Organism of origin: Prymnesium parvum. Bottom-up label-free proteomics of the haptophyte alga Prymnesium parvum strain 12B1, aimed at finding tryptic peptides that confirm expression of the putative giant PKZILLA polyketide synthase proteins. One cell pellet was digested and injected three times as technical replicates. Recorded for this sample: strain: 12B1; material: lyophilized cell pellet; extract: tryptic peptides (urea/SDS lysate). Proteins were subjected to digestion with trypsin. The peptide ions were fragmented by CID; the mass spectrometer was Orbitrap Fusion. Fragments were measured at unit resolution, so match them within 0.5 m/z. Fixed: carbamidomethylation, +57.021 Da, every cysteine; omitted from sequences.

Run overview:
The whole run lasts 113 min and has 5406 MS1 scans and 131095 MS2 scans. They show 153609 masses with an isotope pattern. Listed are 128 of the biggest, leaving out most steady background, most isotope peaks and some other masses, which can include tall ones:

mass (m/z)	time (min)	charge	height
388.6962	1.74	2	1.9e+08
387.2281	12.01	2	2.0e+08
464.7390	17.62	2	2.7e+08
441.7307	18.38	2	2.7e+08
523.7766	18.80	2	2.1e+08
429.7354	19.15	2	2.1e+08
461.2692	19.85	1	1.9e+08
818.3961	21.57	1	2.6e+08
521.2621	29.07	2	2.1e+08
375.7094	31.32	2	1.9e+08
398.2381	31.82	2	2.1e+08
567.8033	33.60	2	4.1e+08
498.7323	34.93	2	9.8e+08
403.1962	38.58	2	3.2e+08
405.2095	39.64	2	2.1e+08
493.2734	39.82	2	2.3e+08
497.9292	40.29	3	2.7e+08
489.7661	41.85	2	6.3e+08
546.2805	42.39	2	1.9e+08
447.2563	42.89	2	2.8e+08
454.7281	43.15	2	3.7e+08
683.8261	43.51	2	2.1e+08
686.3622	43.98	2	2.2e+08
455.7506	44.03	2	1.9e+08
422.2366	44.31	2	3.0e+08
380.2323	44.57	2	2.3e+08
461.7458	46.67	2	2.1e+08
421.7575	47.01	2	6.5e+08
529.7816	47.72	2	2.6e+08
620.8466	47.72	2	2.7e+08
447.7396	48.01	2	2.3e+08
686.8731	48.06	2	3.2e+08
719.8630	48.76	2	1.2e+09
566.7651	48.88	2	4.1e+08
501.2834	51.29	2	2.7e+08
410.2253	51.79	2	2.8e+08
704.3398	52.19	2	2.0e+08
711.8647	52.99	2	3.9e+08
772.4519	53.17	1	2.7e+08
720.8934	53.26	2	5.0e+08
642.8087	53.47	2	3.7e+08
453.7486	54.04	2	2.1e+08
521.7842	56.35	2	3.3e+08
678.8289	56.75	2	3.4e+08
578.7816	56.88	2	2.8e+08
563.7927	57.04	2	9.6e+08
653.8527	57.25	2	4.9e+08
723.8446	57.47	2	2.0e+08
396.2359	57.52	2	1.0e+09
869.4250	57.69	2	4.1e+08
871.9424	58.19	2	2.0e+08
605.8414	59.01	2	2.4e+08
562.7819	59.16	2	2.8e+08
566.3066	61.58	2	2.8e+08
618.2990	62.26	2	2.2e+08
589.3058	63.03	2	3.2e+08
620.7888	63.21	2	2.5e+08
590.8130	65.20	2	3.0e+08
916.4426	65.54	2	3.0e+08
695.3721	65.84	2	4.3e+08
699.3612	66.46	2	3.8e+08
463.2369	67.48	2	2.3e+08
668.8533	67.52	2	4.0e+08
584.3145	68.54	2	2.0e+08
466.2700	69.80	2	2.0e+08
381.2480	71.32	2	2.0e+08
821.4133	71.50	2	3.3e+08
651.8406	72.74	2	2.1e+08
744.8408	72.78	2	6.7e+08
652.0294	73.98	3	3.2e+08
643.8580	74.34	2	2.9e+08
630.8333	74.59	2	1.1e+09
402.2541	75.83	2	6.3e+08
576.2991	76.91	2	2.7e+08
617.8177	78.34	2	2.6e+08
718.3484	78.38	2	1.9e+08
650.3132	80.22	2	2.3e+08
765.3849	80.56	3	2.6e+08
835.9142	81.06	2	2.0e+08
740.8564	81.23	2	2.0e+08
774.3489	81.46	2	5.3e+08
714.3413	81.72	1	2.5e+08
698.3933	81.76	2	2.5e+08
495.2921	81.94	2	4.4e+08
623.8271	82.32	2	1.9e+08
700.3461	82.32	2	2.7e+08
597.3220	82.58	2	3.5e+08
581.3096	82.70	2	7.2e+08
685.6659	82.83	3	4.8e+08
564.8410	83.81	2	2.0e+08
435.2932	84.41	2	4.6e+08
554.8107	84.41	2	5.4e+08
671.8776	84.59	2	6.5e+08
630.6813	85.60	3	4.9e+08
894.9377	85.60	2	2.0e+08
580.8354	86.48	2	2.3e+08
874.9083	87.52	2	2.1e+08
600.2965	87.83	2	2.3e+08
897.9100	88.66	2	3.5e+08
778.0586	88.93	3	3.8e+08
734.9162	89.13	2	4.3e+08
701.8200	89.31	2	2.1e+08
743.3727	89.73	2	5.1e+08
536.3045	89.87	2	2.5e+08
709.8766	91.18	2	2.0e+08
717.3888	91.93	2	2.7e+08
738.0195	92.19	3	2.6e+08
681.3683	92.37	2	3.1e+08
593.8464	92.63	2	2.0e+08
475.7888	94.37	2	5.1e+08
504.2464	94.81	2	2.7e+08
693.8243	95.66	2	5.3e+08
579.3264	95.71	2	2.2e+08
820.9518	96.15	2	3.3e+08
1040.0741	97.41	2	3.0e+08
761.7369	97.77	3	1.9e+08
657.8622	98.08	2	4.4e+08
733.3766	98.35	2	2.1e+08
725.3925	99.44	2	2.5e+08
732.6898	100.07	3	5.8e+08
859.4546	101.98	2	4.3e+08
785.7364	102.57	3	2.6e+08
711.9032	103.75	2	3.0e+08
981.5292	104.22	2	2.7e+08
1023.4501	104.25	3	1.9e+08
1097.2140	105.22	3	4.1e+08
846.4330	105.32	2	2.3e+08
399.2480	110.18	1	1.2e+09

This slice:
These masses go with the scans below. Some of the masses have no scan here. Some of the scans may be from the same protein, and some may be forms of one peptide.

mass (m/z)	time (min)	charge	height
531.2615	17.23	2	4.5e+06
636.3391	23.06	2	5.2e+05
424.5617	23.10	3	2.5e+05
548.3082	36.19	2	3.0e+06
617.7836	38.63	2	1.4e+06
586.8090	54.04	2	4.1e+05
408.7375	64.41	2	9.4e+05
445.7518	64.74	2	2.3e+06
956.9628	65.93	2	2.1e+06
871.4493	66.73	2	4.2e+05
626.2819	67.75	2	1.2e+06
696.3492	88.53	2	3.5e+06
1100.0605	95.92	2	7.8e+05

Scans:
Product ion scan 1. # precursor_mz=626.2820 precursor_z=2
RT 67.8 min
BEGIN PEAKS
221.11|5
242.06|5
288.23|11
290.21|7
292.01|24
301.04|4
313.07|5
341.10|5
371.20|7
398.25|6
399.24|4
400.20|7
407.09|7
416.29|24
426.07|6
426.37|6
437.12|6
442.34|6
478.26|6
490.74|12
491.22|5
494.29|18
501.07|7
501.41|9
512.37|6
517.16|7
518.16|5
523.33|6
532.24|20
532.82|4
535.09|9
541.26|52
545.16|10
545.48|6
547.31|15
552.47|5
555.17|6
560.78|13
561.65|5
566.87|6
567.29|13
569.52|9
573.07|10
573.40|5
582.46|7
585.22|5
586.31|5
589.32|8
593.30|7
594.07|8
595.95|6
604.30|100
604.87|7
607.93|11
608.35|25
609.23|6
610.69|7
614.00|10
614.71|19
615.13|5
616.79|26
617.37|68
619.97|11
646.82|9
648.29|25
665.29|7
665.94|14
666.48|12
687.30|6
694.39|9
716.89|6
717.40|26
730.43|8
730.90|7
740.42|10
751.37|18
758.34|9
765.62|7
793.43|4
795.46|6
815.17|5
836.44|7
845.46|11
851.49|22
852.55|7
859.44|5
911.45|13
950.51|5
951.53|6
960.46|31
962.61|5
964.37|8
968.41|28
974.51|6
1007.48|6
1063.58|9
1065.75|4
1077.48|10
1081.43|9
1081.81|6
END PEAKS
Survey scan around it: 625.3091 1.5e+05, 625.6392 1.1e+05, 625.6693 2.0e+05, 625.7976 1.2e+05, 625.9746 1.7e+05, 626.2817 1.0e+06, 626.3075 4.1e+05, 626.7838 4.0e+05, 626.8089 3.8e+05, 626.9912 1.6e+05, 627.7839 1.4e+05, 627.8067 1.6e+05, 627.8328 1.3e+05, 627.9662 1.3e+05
Proposed peptides: {"MCDQLGMQLR": "99%"}
Source protein: RNA helicase (AB1Y20_023078, A0AB34JG25)
Marked peaks:
- 288.23: y2
- 292.01: b2
- 398.25: y3-H2O
- 407.09: b3
- 416.29: y3
- 517.16: b4-H2O
- 535.09: b4
- 547.31: y4
- 560.78: y9^2
- 604.30: y5
- 617.37: p-H2O^2
- 648.29: b5
- 687.30: b6-H2O
- 717.40: y6
- 836.44: b7
- 845.46: y7
- 960.46: y8
- 964.37: b8
- 1077.48: b9

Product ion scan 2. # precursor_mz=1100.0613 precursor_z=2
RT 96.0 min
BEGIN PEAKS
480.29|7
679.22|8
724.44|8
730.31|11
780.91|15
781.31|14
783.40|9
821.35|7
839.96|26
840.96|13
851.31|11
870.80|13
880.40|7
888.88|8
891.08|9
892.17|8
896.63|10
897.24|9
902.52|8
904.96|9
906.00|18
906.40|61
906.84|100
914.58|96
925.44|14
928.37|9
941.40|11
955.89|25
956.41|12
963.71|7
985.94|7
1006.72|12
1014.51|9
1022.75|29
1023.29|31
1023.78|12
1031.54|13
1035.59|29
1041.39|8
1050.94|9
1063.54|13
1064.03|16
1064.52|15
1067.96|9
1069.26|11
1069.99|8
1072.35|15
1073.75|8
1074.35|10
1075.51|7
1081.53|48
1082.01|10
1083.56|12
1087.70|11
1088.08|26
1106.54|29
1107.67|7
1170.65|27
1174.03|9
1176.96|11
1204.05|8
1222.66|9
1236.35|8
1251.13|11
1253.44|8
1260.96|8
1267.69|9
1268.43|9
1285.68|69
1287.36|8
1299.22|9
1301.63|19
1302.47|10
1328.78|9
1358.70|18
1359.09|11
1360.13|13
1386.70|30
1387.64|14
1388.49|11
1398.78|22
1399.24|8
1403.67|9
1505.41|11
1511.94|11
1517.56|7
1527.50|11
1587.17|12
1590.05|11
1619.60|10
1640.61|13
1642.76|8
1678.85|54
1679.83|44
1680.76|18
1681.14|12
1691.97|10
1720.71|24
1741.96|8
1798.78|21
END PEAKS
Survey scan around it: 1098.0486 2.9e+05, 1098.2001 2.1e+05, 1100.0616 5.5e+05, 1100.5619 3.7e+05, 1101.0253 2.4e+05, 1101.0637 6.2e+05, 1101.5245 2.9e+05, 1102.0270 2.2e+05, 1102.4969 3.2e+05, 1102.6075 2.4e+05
Proposed peptides: {"TNANGTELLDAGQPESLLVTR": "90%"}
Source protein: Peptidase M48 domain-containing protein (AB1Y20_011046, A0AB34IP96)
Marked peaks:
- 783.40: b8-H2O
- 914.58: y8
- 1083.56: b11-NH3
- 1170.65: y11
- 1267.69: y12-H2O or b13-H2O
- 1285.68: y12
- 1398.78: y13
- 1511.94: y14
- 1741.96: y16

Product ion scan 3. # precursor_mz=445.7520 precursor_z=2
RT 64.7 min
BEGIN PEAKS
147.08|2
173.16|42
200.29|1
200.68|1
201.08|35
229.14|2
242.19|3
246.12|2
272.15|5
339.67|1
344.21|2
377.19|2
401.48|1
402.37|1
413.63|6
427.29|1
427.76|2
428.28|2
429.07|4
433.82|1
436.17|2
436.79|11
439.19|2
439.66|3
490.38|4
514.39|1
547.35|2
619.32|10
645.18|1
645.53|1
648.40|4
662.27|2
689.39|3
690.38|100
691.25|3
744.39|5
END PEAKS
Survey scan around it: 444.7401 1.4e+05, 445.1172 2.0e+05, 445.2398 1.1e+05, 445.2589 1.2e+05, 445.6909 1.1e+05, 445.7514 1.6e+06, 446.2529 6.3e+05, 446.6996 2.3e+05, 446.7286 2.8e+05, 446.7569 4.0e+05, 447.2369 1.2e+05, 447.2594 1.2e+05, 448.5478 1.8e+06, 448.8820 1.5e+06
Proposed peptides: {"SLAEIMVK": "99%"}
Source protein: RNA helicase (AB1Y20_023078, A0AB34JG25)
Marked peaks:
- 147.08: y1
- 173.16: a2
- 201.08: b2
- 246.12: y2
- 272.15: b3
- 377.19: y3
- 436.79: p-H2O^2
- 490.38: y4
- 619.32: y5
- 690.38: y6
- 691.25: y6 isotope
- 744.39: b7

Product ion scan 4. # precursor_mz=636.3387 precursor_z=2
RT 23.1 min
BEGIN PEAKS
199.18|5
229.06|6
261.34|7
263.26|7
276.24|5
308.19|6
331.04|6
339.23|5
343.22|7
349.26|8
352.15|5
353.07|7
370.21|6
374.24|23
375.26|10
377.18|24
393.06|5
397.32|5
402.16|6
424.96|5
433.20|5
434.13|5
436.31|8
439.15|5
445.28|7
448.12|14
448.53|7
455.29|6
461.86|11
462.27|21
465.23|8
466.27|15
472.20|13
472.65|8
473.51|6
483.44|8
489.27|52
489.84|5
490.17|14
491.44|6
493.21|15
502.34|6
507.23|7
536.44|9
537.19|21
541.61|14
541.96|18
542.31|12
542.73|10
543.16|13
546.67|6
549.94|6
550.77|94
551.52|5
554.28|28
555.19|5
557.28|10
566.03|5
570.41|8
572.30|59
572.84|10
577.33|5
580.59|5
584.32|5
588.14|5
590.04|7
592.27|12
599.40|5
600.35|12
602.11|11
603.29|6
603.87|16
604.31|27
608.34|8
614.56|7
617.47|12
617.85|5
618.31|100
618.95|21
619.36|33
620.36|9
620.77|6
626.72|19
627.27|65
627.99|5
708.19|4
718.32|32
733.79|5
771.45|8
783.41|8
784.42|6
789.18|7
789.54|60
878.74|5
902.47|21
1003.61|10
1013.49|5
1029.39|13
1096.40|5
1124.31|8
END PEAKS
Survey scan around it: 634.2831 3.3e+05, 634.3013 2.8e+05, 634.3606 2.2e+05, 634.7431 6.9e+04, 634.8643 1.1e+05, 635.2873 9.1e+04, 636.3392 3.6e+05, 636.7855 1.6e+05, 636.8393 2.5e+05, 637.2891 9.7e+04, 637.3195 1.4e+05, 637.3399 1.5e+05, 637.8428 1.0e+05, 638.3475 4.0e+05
Proposed peptides: {"GNPTLATKPMNK": "99%"}
Source protein: Magnesium transporter (AB1Y20_006718, A0AB34J1L0)
Marked peaks:
- 352.15: b4-H2O
- 353.07: b4-NH3
- 370.21: b4
- 374.24: y3-H2O
- 455.29: a5
- 465.23: b5-H2O
- 466.27: b5-NH3
- 472.20: y4-NH3
- 489.27: y4
- 537.19: b6-NH3
- 541.96: y10-H2O^2
- 550.77: y10^2
- 554.28: b6
- 555.19: b6 isotope
- 600.35: y5-NH3
- 617.47: y5
- 627.27: p-H2O^2
- 718.32: y6
- 771.45: y7-H2O
- 783.41: b8
- 789.54: y7
- 902.47: y8
- 1003.61: y9

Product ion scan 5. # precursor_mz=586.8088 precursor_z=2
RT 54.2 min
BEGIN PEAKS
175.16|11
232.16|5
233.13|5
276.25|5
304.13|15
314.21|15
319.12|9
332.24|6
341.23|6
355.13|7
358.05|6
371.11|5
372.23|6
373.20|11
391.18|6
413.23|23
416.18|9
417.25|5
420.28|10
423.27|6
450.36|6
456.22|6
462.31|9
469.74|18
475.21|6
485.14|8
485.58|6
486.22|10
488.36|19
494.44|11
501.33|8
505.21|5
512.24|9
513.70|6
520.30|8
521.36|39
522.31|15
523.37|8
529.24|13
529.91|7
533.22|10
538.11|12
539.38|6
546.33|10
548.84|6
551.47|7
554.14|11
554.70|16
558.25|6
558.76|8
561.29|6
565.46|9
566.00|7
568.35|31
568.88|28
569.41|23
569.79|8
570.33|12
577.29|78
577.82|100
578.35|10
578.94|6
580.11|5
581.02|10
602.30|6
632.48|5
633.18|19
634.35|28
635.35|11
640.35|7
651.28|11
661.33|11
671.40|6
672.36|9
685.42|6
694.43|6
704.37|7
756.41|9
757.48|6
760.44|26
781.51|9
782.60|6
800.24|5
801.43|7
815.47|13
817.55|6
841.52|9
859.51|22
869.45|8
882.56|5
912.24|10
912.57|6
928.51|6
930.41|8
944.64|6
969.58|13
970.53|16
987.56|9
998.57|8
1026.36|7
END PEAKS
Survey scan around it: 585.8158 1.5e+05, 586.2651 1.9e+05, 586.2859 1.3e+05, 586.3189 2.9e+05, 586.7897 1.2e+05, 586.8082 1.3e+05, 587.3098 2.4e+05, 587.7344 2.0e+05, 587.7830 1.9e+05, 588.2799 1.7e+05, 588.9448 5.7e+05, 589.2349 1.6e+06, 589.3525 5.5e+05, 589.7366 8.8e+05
Proposed peptides: {"NAQVVQAWTR": "99%"}
Source protein: PAS domain-containing protein (AB1Y20_011889, A0AB34IJP2)
Marked peaks:
- 175.16: y1
- 276.25: y2
- 314.21: b3
- 413.23: b4
- 462.31: y3
- 494.44: y8^2 or b5-H2O
- 512.24: b5
- 533.22: y4
- 577.82: p-H2O^2
- 640.35: b6
- 661.33: y5
- 694.43: b7-NH3
- 760.44: y6
- 841.52: y7-H2O
- 859.51: y7
- 869.45: a8
- 969.58: y8-H2O
- 970.53: y8-NH3 or a9
- 987.56: y8
- 998.57: b9

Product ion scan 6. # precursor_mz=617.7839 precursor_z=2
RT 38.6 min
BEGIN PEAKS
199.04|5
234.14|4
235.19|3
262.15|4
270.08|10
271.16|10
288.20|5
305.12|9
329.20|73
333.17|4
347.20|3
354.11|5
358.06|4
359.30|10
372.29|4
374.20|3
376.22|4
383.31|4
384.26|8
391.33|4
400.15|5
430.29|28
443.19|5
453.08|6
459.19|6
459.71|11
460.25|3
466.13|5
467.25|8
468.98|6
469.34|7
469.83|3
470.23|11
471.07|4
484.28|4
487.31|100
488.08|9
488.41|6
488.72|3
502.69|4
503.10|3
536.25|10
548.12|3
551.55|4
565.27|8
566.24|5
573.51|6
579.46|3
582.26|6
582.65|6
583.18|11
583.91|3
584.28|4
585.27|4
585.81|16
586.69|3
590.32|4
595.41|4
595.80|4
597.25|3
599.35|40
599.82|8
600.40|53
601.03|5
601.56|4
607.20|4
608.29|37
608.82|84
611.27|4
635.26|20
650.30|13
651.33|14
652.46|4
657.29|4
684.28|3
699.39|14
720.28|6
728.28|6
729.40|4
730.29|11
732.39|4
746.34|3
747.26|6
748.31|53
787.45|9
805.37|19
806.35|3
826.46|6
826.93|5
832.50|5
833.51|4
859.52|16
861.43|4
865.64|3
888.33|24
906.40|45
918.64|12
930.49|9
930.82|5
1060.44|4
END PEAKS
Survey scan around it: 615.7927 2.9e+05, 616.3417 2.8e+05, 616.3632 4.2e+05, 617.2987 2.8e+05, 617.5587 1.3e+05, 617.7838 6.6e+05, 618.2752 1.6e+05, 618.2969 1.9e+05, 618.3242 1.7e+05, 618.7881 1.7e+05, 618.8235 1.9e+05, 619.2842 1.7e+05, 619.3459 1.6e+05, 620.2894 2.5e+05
Proposed peptides: {"SGCACVIGTPGR": "99%"}
Source protein: RNA helicase (AB1Y20_023078, A0AB34JG25)
Marked peaks:
- 305.12: b3
- 329.20: y3
- 358.06: b4-H2O
- 376.22: b4
- 430.29: y4
- 470.23: y5-NH3
- 471.07: y5-NH3 isotope
- 487.31: y5
- 536.25: b5
- 600.40: y6
- 608.82: p-H2O^2
- 635.26: b6
- 699.39: y7
- 730.29: b7-H2O
- 748.31: b7
- 787.45: b8-H2O
- 805.37: b8
- 806.35: b8 isotope
- 859.52: y8
- 888.33: b9-H2O
- 906.40: b9
- 930.49: y9
- 1060.44: b11

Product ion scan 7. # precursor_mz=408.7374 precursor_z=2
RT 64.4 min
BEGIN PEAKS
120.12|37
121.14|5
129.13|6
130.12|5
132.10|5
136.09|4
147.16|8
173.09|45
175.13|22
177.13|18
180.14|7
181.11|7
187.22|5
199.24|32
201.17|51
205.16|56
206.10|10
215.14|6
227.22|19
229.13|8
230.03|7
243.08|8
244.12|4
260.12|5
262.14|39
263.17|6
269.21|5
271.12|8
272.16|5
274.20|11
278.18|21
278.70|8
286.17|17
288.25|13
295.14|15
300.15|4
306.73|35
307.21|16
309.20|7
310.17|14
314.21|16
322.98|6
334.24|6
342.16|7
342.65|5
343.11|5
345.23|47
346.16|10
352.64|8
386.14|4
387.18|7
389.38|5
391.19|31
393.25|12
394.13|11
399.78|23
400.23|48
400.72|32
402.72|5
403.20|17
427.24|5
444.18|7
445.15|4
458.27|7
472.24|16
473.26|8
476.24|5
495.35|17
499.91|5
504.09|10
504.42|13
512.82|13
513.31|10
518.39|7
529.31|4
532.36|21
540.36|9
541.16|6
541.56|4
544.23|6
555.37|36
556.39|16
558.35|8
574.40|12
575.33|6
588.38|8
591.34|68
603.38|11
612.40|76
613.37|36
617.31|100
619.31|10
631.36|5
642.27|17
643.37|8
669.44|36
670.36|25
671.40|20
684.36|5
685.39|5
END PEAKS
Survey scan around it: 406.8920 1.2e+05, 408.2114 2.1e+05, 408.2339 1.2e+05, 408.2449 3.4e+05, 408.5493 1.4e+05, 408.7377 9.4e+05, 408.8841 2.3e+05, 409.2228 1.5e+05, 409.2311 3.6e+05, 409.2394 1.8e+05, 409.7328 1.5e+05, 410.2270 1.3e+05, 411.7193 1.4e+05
Proposed peptides: {"FGGPLGIR": "99%"}
Source protein: RNA helicase (AB1Y20_023078, A0AB34JG25)
Marked peaks:
- 175.13: y1
- 177.13: a2
- 205.16: b2
- 262.14: b3
- 278.18: y5^2
- 288.25: y2
- 306.73: y6^2
- 345.23: y3
- 399.78: p-H2O^2
- 458.27: y4
- 472.24: b5
- 529.31: b6
- 555.37: y5
- 556.39: y5 isotope
- 612.40: y6
- 613.37: y6 isotope
- 669.44: y7

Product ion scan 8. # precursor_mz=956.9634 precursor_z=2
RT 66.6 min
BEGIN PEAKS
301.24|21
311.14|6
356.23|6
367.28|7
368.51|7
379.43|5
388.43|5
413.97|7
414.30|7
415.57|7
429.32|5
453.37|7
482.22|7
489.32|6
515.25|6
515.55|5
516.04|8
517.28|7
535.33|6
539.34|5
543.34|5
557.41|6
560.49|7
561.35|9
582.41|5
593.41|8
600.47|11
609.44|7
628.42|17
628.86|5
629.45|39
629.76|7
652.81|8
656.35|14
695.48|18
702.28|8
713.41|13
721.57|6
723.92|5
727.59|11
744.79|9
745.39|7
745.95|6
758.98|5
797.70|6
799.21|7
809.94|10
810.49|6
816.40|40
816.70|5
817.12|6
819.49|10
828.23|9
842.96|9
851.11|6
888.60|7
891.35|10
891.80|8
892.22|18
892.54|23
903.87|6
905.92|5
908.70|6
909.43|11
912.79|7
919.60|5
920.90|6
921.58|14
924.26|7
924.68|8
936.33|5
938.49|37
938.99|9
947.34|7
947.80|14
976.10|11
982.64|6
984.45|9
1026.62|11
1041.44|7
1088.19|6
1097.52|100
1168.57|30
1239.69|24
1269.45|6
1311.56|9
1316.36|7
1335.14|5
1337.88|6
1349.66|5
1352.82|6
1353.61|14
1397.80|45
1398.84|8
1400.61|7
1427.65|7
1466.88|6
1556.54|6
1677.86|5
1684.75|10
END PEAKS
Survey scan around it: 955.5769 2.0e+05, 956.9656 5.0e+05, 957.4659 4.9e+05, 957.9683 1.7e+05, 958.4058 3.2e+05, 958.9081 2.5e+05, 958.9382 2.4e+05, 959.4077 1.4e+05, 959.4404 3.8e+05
Proposed peptides: {"MPPYANAAPAPLASNGGASR": "99%"}
Source protein: RanBP2-type domain-containing protein (AB1Y20_002704, A0AB34JA39)
Marked peaks:
- 489.32: b4
- 561.35: y6
- 656.35: b6-H2O
- 702.28: y8-NH3
- 745.39: b7
- 799.21: b8-NH3
- 816.40: b8
- 842.96: y18^2
- 891.35: y19^2
- 947.80: p-H2O^2
- 984.45: b10
- 1097.52: y12
- 1168.57: y13
- 1239.69: y14
- 1353.61: y15
- 1684.75: y18

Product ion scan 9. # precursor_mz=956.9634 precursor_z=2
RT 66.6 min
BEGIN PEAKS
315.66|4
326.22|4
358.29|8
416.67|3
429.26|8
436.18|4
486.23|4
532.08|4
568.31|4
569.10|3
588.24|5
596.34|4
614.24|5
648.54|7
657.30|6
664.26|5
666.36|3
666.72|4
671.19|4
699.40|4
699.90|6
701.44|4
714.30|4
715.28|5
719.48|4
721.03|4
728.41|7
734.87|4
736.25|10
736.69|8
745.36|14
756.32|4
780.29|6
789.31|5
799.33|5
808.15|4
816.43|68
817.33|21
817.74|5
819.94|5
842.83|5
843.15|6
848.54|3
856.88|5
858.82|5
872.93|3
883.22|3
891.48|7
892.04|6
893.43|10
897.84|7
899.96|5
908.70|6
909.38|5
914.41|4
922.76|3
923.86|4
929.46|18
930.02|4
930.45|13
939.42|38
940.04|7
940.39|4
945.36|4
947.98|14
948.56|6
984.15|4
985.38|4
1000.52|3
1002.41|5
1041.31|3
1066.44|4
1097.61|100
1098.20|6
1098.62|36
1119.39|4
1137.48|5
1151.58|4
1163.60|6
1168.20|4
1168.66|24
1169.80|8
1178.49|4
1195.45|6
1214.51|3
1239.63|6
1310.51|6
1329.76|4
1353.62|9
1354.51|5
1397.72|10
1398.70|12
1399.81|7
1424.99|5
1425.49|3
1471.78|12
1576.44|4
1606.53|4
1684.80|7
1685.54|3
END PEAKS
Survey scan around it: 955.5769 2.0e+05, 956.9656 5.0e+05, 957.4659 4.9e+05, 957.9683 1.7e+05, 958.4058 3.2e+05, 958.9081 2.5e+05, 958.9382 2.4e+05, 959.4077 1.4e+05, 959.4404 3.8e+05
The same precursor as scan 8 and at about the same time. Recurring here: that scan's b7, b8, y12, y13, y14, y15, y18 and y19^2.
Proposed peptides: {"MPPYANAAPAPLASNGGASR": "99%"}
Source protein: RanBP2-type domain-containing protein (AB1Y20_002704, A0AB34JA39)
Marked peaks:
- 326.22: b3
- 429.26: y5-H2O
- 657.30: b6-NH3
- 701.44: y8-H2O
- 719.48: y8
- 728.41: b7-NH3
- 745.36: b7
- 799.33: b8-NH3
- 816.43: b8
- 817.33: b8 isotope
- 891.48: y19^2
- 929.46: y10
- 947.98: p-H2O^2
- 1000.52: y11
- 1097.61: y12
- 1151.58: y13-NH3
- 1168.66: y13
- 1169.80: y13 isotope
- 1239.63: y14
- 1353.62: y15
- 1354.51: y15 isotope
- 1684.80: y18

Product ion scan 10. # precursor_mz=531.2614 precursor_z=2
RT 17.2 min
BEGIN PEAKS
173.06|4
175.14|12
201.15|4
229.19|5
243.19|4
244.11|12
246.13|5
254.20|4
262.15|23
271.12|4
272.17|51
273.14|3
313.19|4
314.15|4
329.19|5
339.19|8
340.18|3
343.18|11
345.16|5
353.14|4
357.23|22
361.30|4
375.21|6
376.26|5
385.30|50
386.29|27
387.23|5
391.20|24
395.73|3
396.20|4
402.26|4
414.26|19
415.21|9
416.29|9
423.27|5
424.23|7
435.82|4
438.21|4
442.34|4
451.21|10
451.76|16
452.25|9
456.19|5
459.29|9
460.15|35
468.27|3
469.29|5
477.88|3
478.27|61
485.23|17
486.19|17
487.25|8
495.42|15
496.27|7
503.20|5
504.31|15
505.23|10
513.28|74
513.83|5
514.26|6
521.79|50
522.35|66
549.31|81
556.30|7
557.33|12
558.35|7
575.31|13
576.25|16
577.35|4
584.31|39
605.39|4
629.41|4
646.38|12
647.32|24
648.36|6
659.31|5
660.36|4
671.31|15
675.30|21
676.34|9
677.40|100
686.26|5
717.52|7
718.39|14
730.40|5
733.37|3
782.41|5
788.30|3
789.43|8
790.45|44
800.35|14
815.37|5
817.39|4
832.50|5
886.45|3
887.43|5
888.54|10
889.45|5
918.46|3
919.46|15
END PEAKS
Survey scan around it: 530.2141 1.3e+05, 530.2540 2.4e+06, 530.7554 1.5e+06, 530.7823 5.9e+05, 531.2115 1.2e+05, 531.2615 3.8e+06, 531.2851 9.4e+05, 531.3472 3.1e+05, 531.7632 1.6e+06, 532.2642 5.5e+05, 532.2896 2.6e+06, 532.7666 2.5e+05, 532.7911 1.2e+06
Proposed peptides: {"AAEIQASESR": "99%"}
Source protein: RanBP2-type domain-containing protein (AB1Y20_002704, A0AB34JA39)
Marked peaks:
- 175.14: y1
- 244.11: a3 or y2-H2O
- 254.20: b3-H2O
- 262.15: y2
- 272.17: b3
- 357.23: a4
- 385.30: b4
- 391.20: y3
- 460.15: y8^2
- 478.27: y4
- 513.28: b5
- 522.35: p-H2O^2
- 549.31: y5
- 584.31: b6
- 659.31: y6-H2O
- 671.31: b7
- 677.40: y6
- 782.41: b8-H2O
- 790.45: y7
- 800.35: b8
- 887.43: b9
- 919.46: y8

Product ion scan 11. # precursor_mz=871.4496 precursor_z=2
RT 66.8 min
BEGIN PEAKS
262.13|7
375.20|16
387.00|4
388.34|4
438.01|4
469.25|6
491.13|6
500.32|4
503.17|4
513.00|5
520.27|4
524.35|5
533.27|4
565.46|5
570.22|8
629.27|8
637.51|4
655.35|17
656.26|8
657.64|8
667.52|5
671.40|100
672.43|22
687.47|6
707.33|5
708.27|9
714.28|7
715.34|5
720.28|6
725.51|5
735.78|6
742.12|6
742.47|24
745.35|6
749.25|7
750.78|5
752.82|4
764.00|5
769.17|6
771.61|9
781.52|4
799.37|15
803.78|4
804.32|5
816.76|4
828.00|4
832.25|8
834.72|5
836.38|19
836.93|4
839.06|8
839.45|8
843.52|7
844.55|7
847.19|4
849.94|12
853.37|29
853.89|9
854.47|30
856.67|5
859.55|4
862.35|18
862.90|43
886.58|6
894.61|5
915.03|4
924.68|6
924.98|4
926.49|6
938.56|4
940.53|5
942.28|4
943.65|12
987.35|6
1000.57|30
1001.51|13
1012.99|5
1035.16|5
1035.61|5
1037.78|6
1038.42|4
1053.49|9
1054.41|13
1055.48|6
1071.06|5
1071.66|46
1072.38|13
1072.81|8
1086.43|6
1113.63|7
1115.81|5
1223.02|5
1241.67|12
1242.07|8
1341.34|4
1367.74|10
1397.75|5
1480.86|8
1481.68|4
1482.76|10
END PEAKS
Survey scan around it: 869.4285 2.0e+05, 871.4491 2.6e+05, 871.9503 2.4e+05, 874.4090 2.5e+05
Proposed peptides: {"MQLQQLNSQPAQISR": "99%"}
Source protein: PAS domain-containing protein (AB1Y20_011889, A0AB34IJP2)
Marked peaks:
- 262.13: y2
- 375.20: y3
- 629.27: b5
- 671.40: y6
- 672.43: y6 isotope
- 725.51: b6-NH3
- 742.47: b6
- 781.52: y7-H2O
- 799.37: y7
- 839.45: b7-NH3
- 862.90: p-H2O^2
- 886.58: y8
- 926.49: b8-NH3
- 943.65: b8
- 1000.57: y9
- 1001.51: y9 isotope
- 1053.49: b9-H2O
- 1054.41: b9-NH3
- 1055.48: b9-NH3 isotope
- 1071.66: b9
- 1113.63: y10
- 1241.67: y11
- 1367.74: b12
- 1480.86: b13
- 1481.68: b13 isotope
- 1482.76: y13

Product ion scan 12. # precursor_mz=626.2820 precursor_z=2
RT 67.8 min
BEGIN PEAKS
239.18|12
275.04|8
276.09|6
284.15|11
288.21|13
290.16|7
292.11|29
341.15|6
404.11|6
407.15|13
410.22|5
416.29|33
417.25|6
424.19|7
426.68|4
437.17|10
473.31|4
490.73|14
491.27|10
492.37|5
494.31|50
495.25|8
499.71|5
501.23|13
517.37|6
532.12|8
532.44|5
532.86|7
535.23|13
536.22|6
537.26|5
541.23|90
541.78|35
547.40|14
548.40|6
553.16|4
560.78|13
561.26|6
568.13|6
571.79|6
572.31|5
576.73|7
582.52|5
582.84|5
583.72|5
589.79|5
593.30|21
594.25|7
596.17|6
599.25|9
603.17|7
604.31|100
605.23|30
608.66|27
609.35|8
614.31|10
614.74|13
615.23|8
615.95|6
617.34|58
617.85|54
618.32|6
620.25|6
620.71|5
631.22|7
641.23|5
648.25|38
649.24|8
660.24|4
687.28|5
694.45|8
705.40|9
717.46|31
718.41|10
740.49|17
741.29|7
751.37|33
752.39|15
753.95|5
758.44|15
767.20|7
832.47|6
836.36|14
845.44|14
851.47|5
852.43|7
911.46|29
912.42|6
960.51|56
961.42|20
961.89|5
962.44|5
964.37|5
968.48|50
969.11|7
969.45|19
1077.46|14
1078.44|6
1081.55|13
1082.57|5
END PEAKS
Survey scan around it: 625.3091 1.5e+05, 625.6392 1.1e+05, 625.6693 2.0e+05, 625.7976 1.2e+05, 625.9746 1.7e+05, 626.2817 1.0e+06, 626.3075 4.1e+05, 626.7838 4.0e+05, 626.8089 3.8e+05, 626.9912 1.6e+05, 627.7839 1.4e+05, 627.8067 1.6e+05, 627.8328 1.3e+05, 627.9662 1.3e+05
The same precursor as scan 1 and at about the same time. Recurring here: that scan's y2, y3, y4, y5, y6, y7, y8 and y9^2.
Proposed peptides: {"MCDQLGMQLR": "99%"}
Source protein: RNA helicase (AB1Y20_023078, A0AB34JG25)
Marked peaks:
- 288.21: y2
- 292.11: b2
- 407.15: b3
- 416.29: y3
- 417.25: y3 isotope
- 535.23: b4
- 536.22: b4 isotope
- 547.40: y4
- 548.40: y4 isotope
- 560.78: y9^2
- 604.31: y5
- 605.23: y5 isotope
- 617.34: p-H2O^2
- 620.25: a5
- 631.22: b5-NH3
- 648.25: b5
- 649.24: b5 isotope
- 687.28: b6-H2O
- 705.40: b6
- 717.46: y6
- 718.41: y6 isotope
- 836.36: b7
- 845.44: y7
- 960.51: y8
- 961.42: y8 isotope
- 964.37: b8
- 1077.46: b9
- 1078.44: b9 isotope

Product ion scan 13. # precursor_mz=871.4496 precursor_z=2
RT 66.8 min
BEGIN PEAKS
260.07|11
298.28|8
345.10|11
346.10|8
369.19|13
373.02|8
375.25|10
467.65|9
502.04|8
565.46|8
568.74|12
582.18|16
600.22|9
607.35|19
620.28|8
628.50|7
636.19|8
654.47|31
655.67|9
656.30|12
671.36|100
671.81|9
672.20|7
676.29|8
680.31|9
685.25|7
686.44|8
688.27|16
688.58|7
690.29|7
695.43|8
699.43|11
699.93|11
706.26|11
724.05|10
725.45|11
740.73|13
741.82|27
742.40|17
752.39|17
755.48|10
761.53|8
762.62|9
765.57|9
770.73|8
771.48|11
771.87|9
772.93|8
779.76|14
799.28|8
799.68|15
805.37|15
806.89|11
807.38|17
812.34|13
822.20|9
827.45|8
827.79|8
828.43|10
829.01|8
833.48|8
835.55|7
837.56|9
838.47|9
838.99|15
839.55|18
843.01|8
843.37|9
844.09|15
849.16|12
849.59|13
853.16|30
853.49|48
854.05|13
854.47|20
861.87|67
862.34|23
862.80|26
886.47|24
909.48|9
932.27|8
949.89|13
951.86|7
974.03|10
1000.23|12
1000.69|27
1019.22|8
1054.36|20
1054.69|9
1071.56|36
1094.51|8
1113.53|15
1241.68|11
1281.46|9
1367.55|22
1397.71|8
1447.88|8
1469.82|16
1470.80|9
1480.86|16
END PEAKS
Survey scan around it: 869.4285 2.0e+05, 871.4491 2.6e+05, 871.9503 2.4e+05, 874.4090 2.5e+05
Same precursor as scan 11 and at about the same time. The peaks in common include scan 11's b13, y3, y6, y7, y8, y9, y10 and y11.
Proposed peptides: {"MQLQQLNSQPAQISR": "99%"}
Source protein: PAS domain-containing protein (AB1Y20_011889, A0AB34IJP2)
Marked peaks:
- 260.07: b2
- 345.10: a3
- 373.02: b3
- 375.25: y3
- 654.47: y6-NH3
- 671.36: y6
- 676.29: y12-H2O^2
- 685.25: y12^2
- 725.45: b6-NH3
- 742.40: b6
- 799.28: y7
- 862.34: p-H2O^2
- 886.47: y8
- 1000.69: y9
- 1071.56: b9
- 1113.53: y10
- 1241.68: y11
- 1367.55: b12
- 1480.86: b13

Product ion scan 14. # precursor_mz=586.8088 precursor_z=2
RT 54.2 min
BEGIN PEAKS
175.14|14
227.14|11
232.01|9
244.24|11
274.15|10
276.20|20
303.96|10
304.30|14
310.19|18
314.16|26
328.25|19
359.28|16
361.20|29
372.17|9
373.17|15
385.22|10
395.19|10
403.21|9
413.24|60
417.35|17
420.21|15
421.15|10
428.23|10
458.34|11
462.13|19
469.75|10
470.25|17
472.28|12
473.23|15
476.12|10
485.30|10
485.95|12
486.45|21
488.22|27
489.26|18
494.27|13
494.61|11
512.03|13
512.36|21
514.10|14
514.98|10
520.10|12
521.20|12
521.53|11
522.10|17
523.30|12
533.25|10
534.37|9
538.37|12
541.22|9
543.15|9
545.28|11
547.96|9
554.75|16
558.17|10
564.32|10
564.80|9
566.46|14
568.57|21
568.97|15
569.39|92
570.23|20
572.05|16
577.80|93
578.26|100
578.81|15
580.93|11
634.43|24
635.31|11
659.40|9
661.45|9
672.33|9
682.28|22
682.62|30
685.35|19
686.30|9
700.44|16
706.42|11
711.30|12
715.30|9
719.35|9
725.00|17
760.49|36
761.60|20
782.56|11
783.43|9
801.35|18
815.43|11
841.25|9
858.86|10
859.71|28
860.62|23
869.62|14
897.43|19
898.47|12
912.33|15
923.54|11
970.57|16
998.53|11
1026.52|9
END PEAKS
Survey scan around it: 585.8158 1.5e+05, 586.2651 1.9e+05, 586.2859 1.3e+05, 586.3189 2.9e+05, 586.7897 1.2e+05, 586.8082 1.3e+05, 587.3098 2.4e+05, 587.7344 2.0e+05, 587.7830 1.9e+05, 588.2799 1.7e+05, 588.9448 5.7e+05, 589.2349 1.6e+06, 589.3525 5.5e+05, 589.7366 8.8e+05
Same precursor as scan 5 and at about the same time. Recurring here: scan 5's b5, b9, y1, y2, y3, y4, y5 and y6.
Proposed peptides: {"NAQVVQAWTR": "99%"}
Source protein: PAS domain-containing protein (AB1Y20_011889, A0AB34IJP2)
Marked peaks:
- 175.14: y1
- 276.20: y2
- 314.16: b3
- 385.22: a4
- 395.19: b4-H2O
- 413.24: b4
- 462.13: y3
- 494.27: b5-H2O or y8^2
- 512.36: b5
- 533.25: y4
- 578.26: p-H2O^2
- 661.45: y5
- 711.30: b7
- 760.49: y6
- 761.60: y6 isotope
- 897.43: b8
- 898.47: b8 isotope
- 998.53: b9

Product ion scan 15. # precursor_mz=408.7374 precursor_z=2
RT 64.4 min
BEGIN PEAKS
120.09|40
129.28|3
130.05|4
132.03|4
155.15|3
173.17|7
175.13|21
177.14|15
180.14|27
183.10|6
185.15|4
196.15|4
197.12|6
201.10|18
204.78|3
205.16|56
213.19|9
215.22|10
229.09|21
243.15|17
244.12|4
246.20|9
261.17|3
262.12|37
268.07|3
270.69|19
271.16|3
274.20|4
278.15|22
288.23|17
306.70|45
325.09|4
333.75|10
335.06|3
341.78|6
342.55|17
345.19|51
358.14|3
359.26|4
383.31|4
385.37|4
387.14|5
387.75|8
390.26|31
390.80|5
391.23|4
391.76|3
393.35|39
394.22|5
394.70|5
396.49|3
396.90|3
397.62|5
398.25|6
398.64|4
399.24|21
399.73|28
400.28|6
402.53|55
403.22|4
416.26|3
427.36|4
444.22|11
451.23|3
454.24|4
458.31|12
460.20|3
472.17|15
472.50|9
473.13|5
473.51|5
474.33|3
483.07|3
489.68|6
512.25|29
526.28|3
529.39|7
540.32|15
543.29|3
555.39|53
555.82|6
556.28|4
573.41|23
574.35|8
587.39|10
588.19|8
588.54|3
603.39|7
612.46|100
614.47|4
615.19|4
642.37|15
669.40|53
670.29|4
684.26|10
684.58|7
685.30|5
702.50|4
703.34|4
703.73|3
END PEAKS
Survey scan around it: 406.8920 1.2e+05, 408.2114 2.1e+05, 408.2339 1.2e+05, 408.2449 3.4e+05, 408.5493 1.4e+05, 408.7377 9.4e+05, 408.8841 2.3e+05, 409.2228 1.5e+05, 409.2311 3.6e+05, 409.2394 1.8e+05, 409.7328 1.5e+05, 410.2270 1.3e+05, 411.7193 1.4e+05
Same precursor as scan 7 and at about the same time. Shared peaks include that scan's y2, y3, y4, y5, y5^2, y6, y6^2 and y7.
Proposed peptides: {"FGGPLGIR": "99%"}
Source protein: RNA helicase (AB1Y20_023078, A0AB34JG25)
Marked peaks:
- 175.13: y1
- 177.14: a2
- 205.16: b2
- 262.12: b3
- 271.16: y2-NH3
- 278.15: y5^2
- 288.23: y2
- 306.70: y6^2
- 345.19: y3
- 359.26: b4
- 399.73: p-H2O^2
- 454.24: b5-H2O
- 458.31: y4
- 472.17: b5
- 529.39: b6
- 555.39: y5
- 612.46: y6
- 642.37: b7
- 669.40: y7
- 670.29: y7 isotope

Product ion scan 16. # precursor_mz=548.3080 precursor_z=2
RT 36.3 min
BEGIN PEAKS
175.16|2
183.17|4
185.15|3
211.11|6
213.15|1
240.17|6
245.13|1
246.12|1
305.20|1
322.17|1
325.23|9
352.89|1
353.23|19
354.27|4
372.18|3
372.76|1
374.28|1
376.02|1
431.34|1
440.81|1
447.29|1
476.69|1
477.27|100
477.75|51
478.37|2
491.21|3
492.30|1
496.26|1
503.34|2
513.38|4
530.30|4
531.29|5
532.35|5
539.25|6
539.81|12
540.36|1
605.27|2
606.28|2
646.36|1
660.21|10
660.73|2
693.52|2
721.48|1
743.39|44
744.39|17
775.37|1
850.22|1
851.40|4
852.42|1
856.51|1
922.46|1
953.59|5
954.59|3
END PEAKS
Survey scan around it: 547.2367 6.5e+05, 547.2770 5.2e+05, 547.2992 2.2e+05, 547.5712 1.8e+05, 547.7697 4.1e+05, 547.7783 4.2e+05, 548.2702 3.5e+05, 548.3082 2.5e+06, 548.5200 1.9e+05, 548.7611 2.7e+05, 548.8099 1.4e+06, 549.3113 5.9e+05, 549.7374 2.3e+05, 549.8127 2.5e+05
Proposed peptides: {"AAPLPGAAAAASK": "99%"}
Source protein: RanBP2-type domain-containing protein (AB1Y20_002704, A0AB34JA39)
Marked peaks:
- 240.17: b3
- 325.23: a4
- 353.23: b4
- 354.27: b4 isotope
- 372.18: y9^2
- 477.27: y11^2
- 539.25: p-H2O^2
- 743.39: y9
- 744.39: y9 isotope
- 953.59: y11
- 954.59: y11 isotope

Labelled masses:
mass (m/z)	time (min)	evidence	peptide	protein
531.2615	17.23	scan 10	AAEIQASESR	RanBP2-type domain-containing protein (A0AB34JA39)
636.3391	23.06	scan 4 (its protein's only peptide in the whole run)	GNPTLATKPMNK	Magnesium transporter (A0AB34J1L0) (rests on one peptide)
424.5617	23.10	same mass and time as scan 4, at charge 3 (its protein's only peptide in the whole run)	GNPTLATKPMNK	Magnesium transporter (A0AB34J1L0) (rests on one peptide)
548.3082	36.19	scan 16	AAPLPGAAAAASK	RanBP2-type domain-containing protein (A0AB34JA39)
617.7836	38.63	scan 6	SGCACVIGTPGR	RNA helicase (A0AB34JG25)
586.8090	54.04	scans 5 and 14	NAQVVQAWTR	PAS domain-containing protein (A0AB34IJP2)
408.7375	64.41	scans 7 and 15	FGGPLGIR	RNA helicase (A0AB34JG25)
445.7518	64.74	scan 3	SLAEIMVK	RNA helicase (A0AB34JG25)
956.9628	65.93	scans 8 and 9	MPPYANAAPAPLASNGGASR	RanBP2-type domain-containing protein (A0AB34JA39)
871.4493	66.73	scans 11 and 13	MQLQQLNSQPAQISR	PAS domain-containing protein (A0AB34IJP2)
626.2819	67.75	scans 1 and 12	MCDQLGMQLR	RNA helicase (A0AB34JG25)
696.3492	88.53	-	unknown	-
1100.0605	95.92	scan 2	TNANGTELLDAGQPESLLVTR	Peptidase M48 domain-containing protein (A0AB34IP96)

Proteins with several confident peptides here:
- Scans 1, 3, 6, 7, 12 and 15: 4 peptides of RNA helicase (AB1Y20_023078, A0AB34JG25). These scans cover residues 223-230, 249-260, 387-396 and 488-495 of its 719 residues.
- Scans 5, 11, 13 and 14: 2 peptides of PAS domain-containing protein (AB1Y20_011889, A0AB34IJP2). These scans cover residues 342-366 of its 590 residues.
- Scans 8, 9, 10 and 16: 3 peptides of RanBP2-type domain-containing protein (AB1Y20_002704, A0AB34JA39). These scans cover residues 274-293, 381-390 and 411-423 of its 440 residues.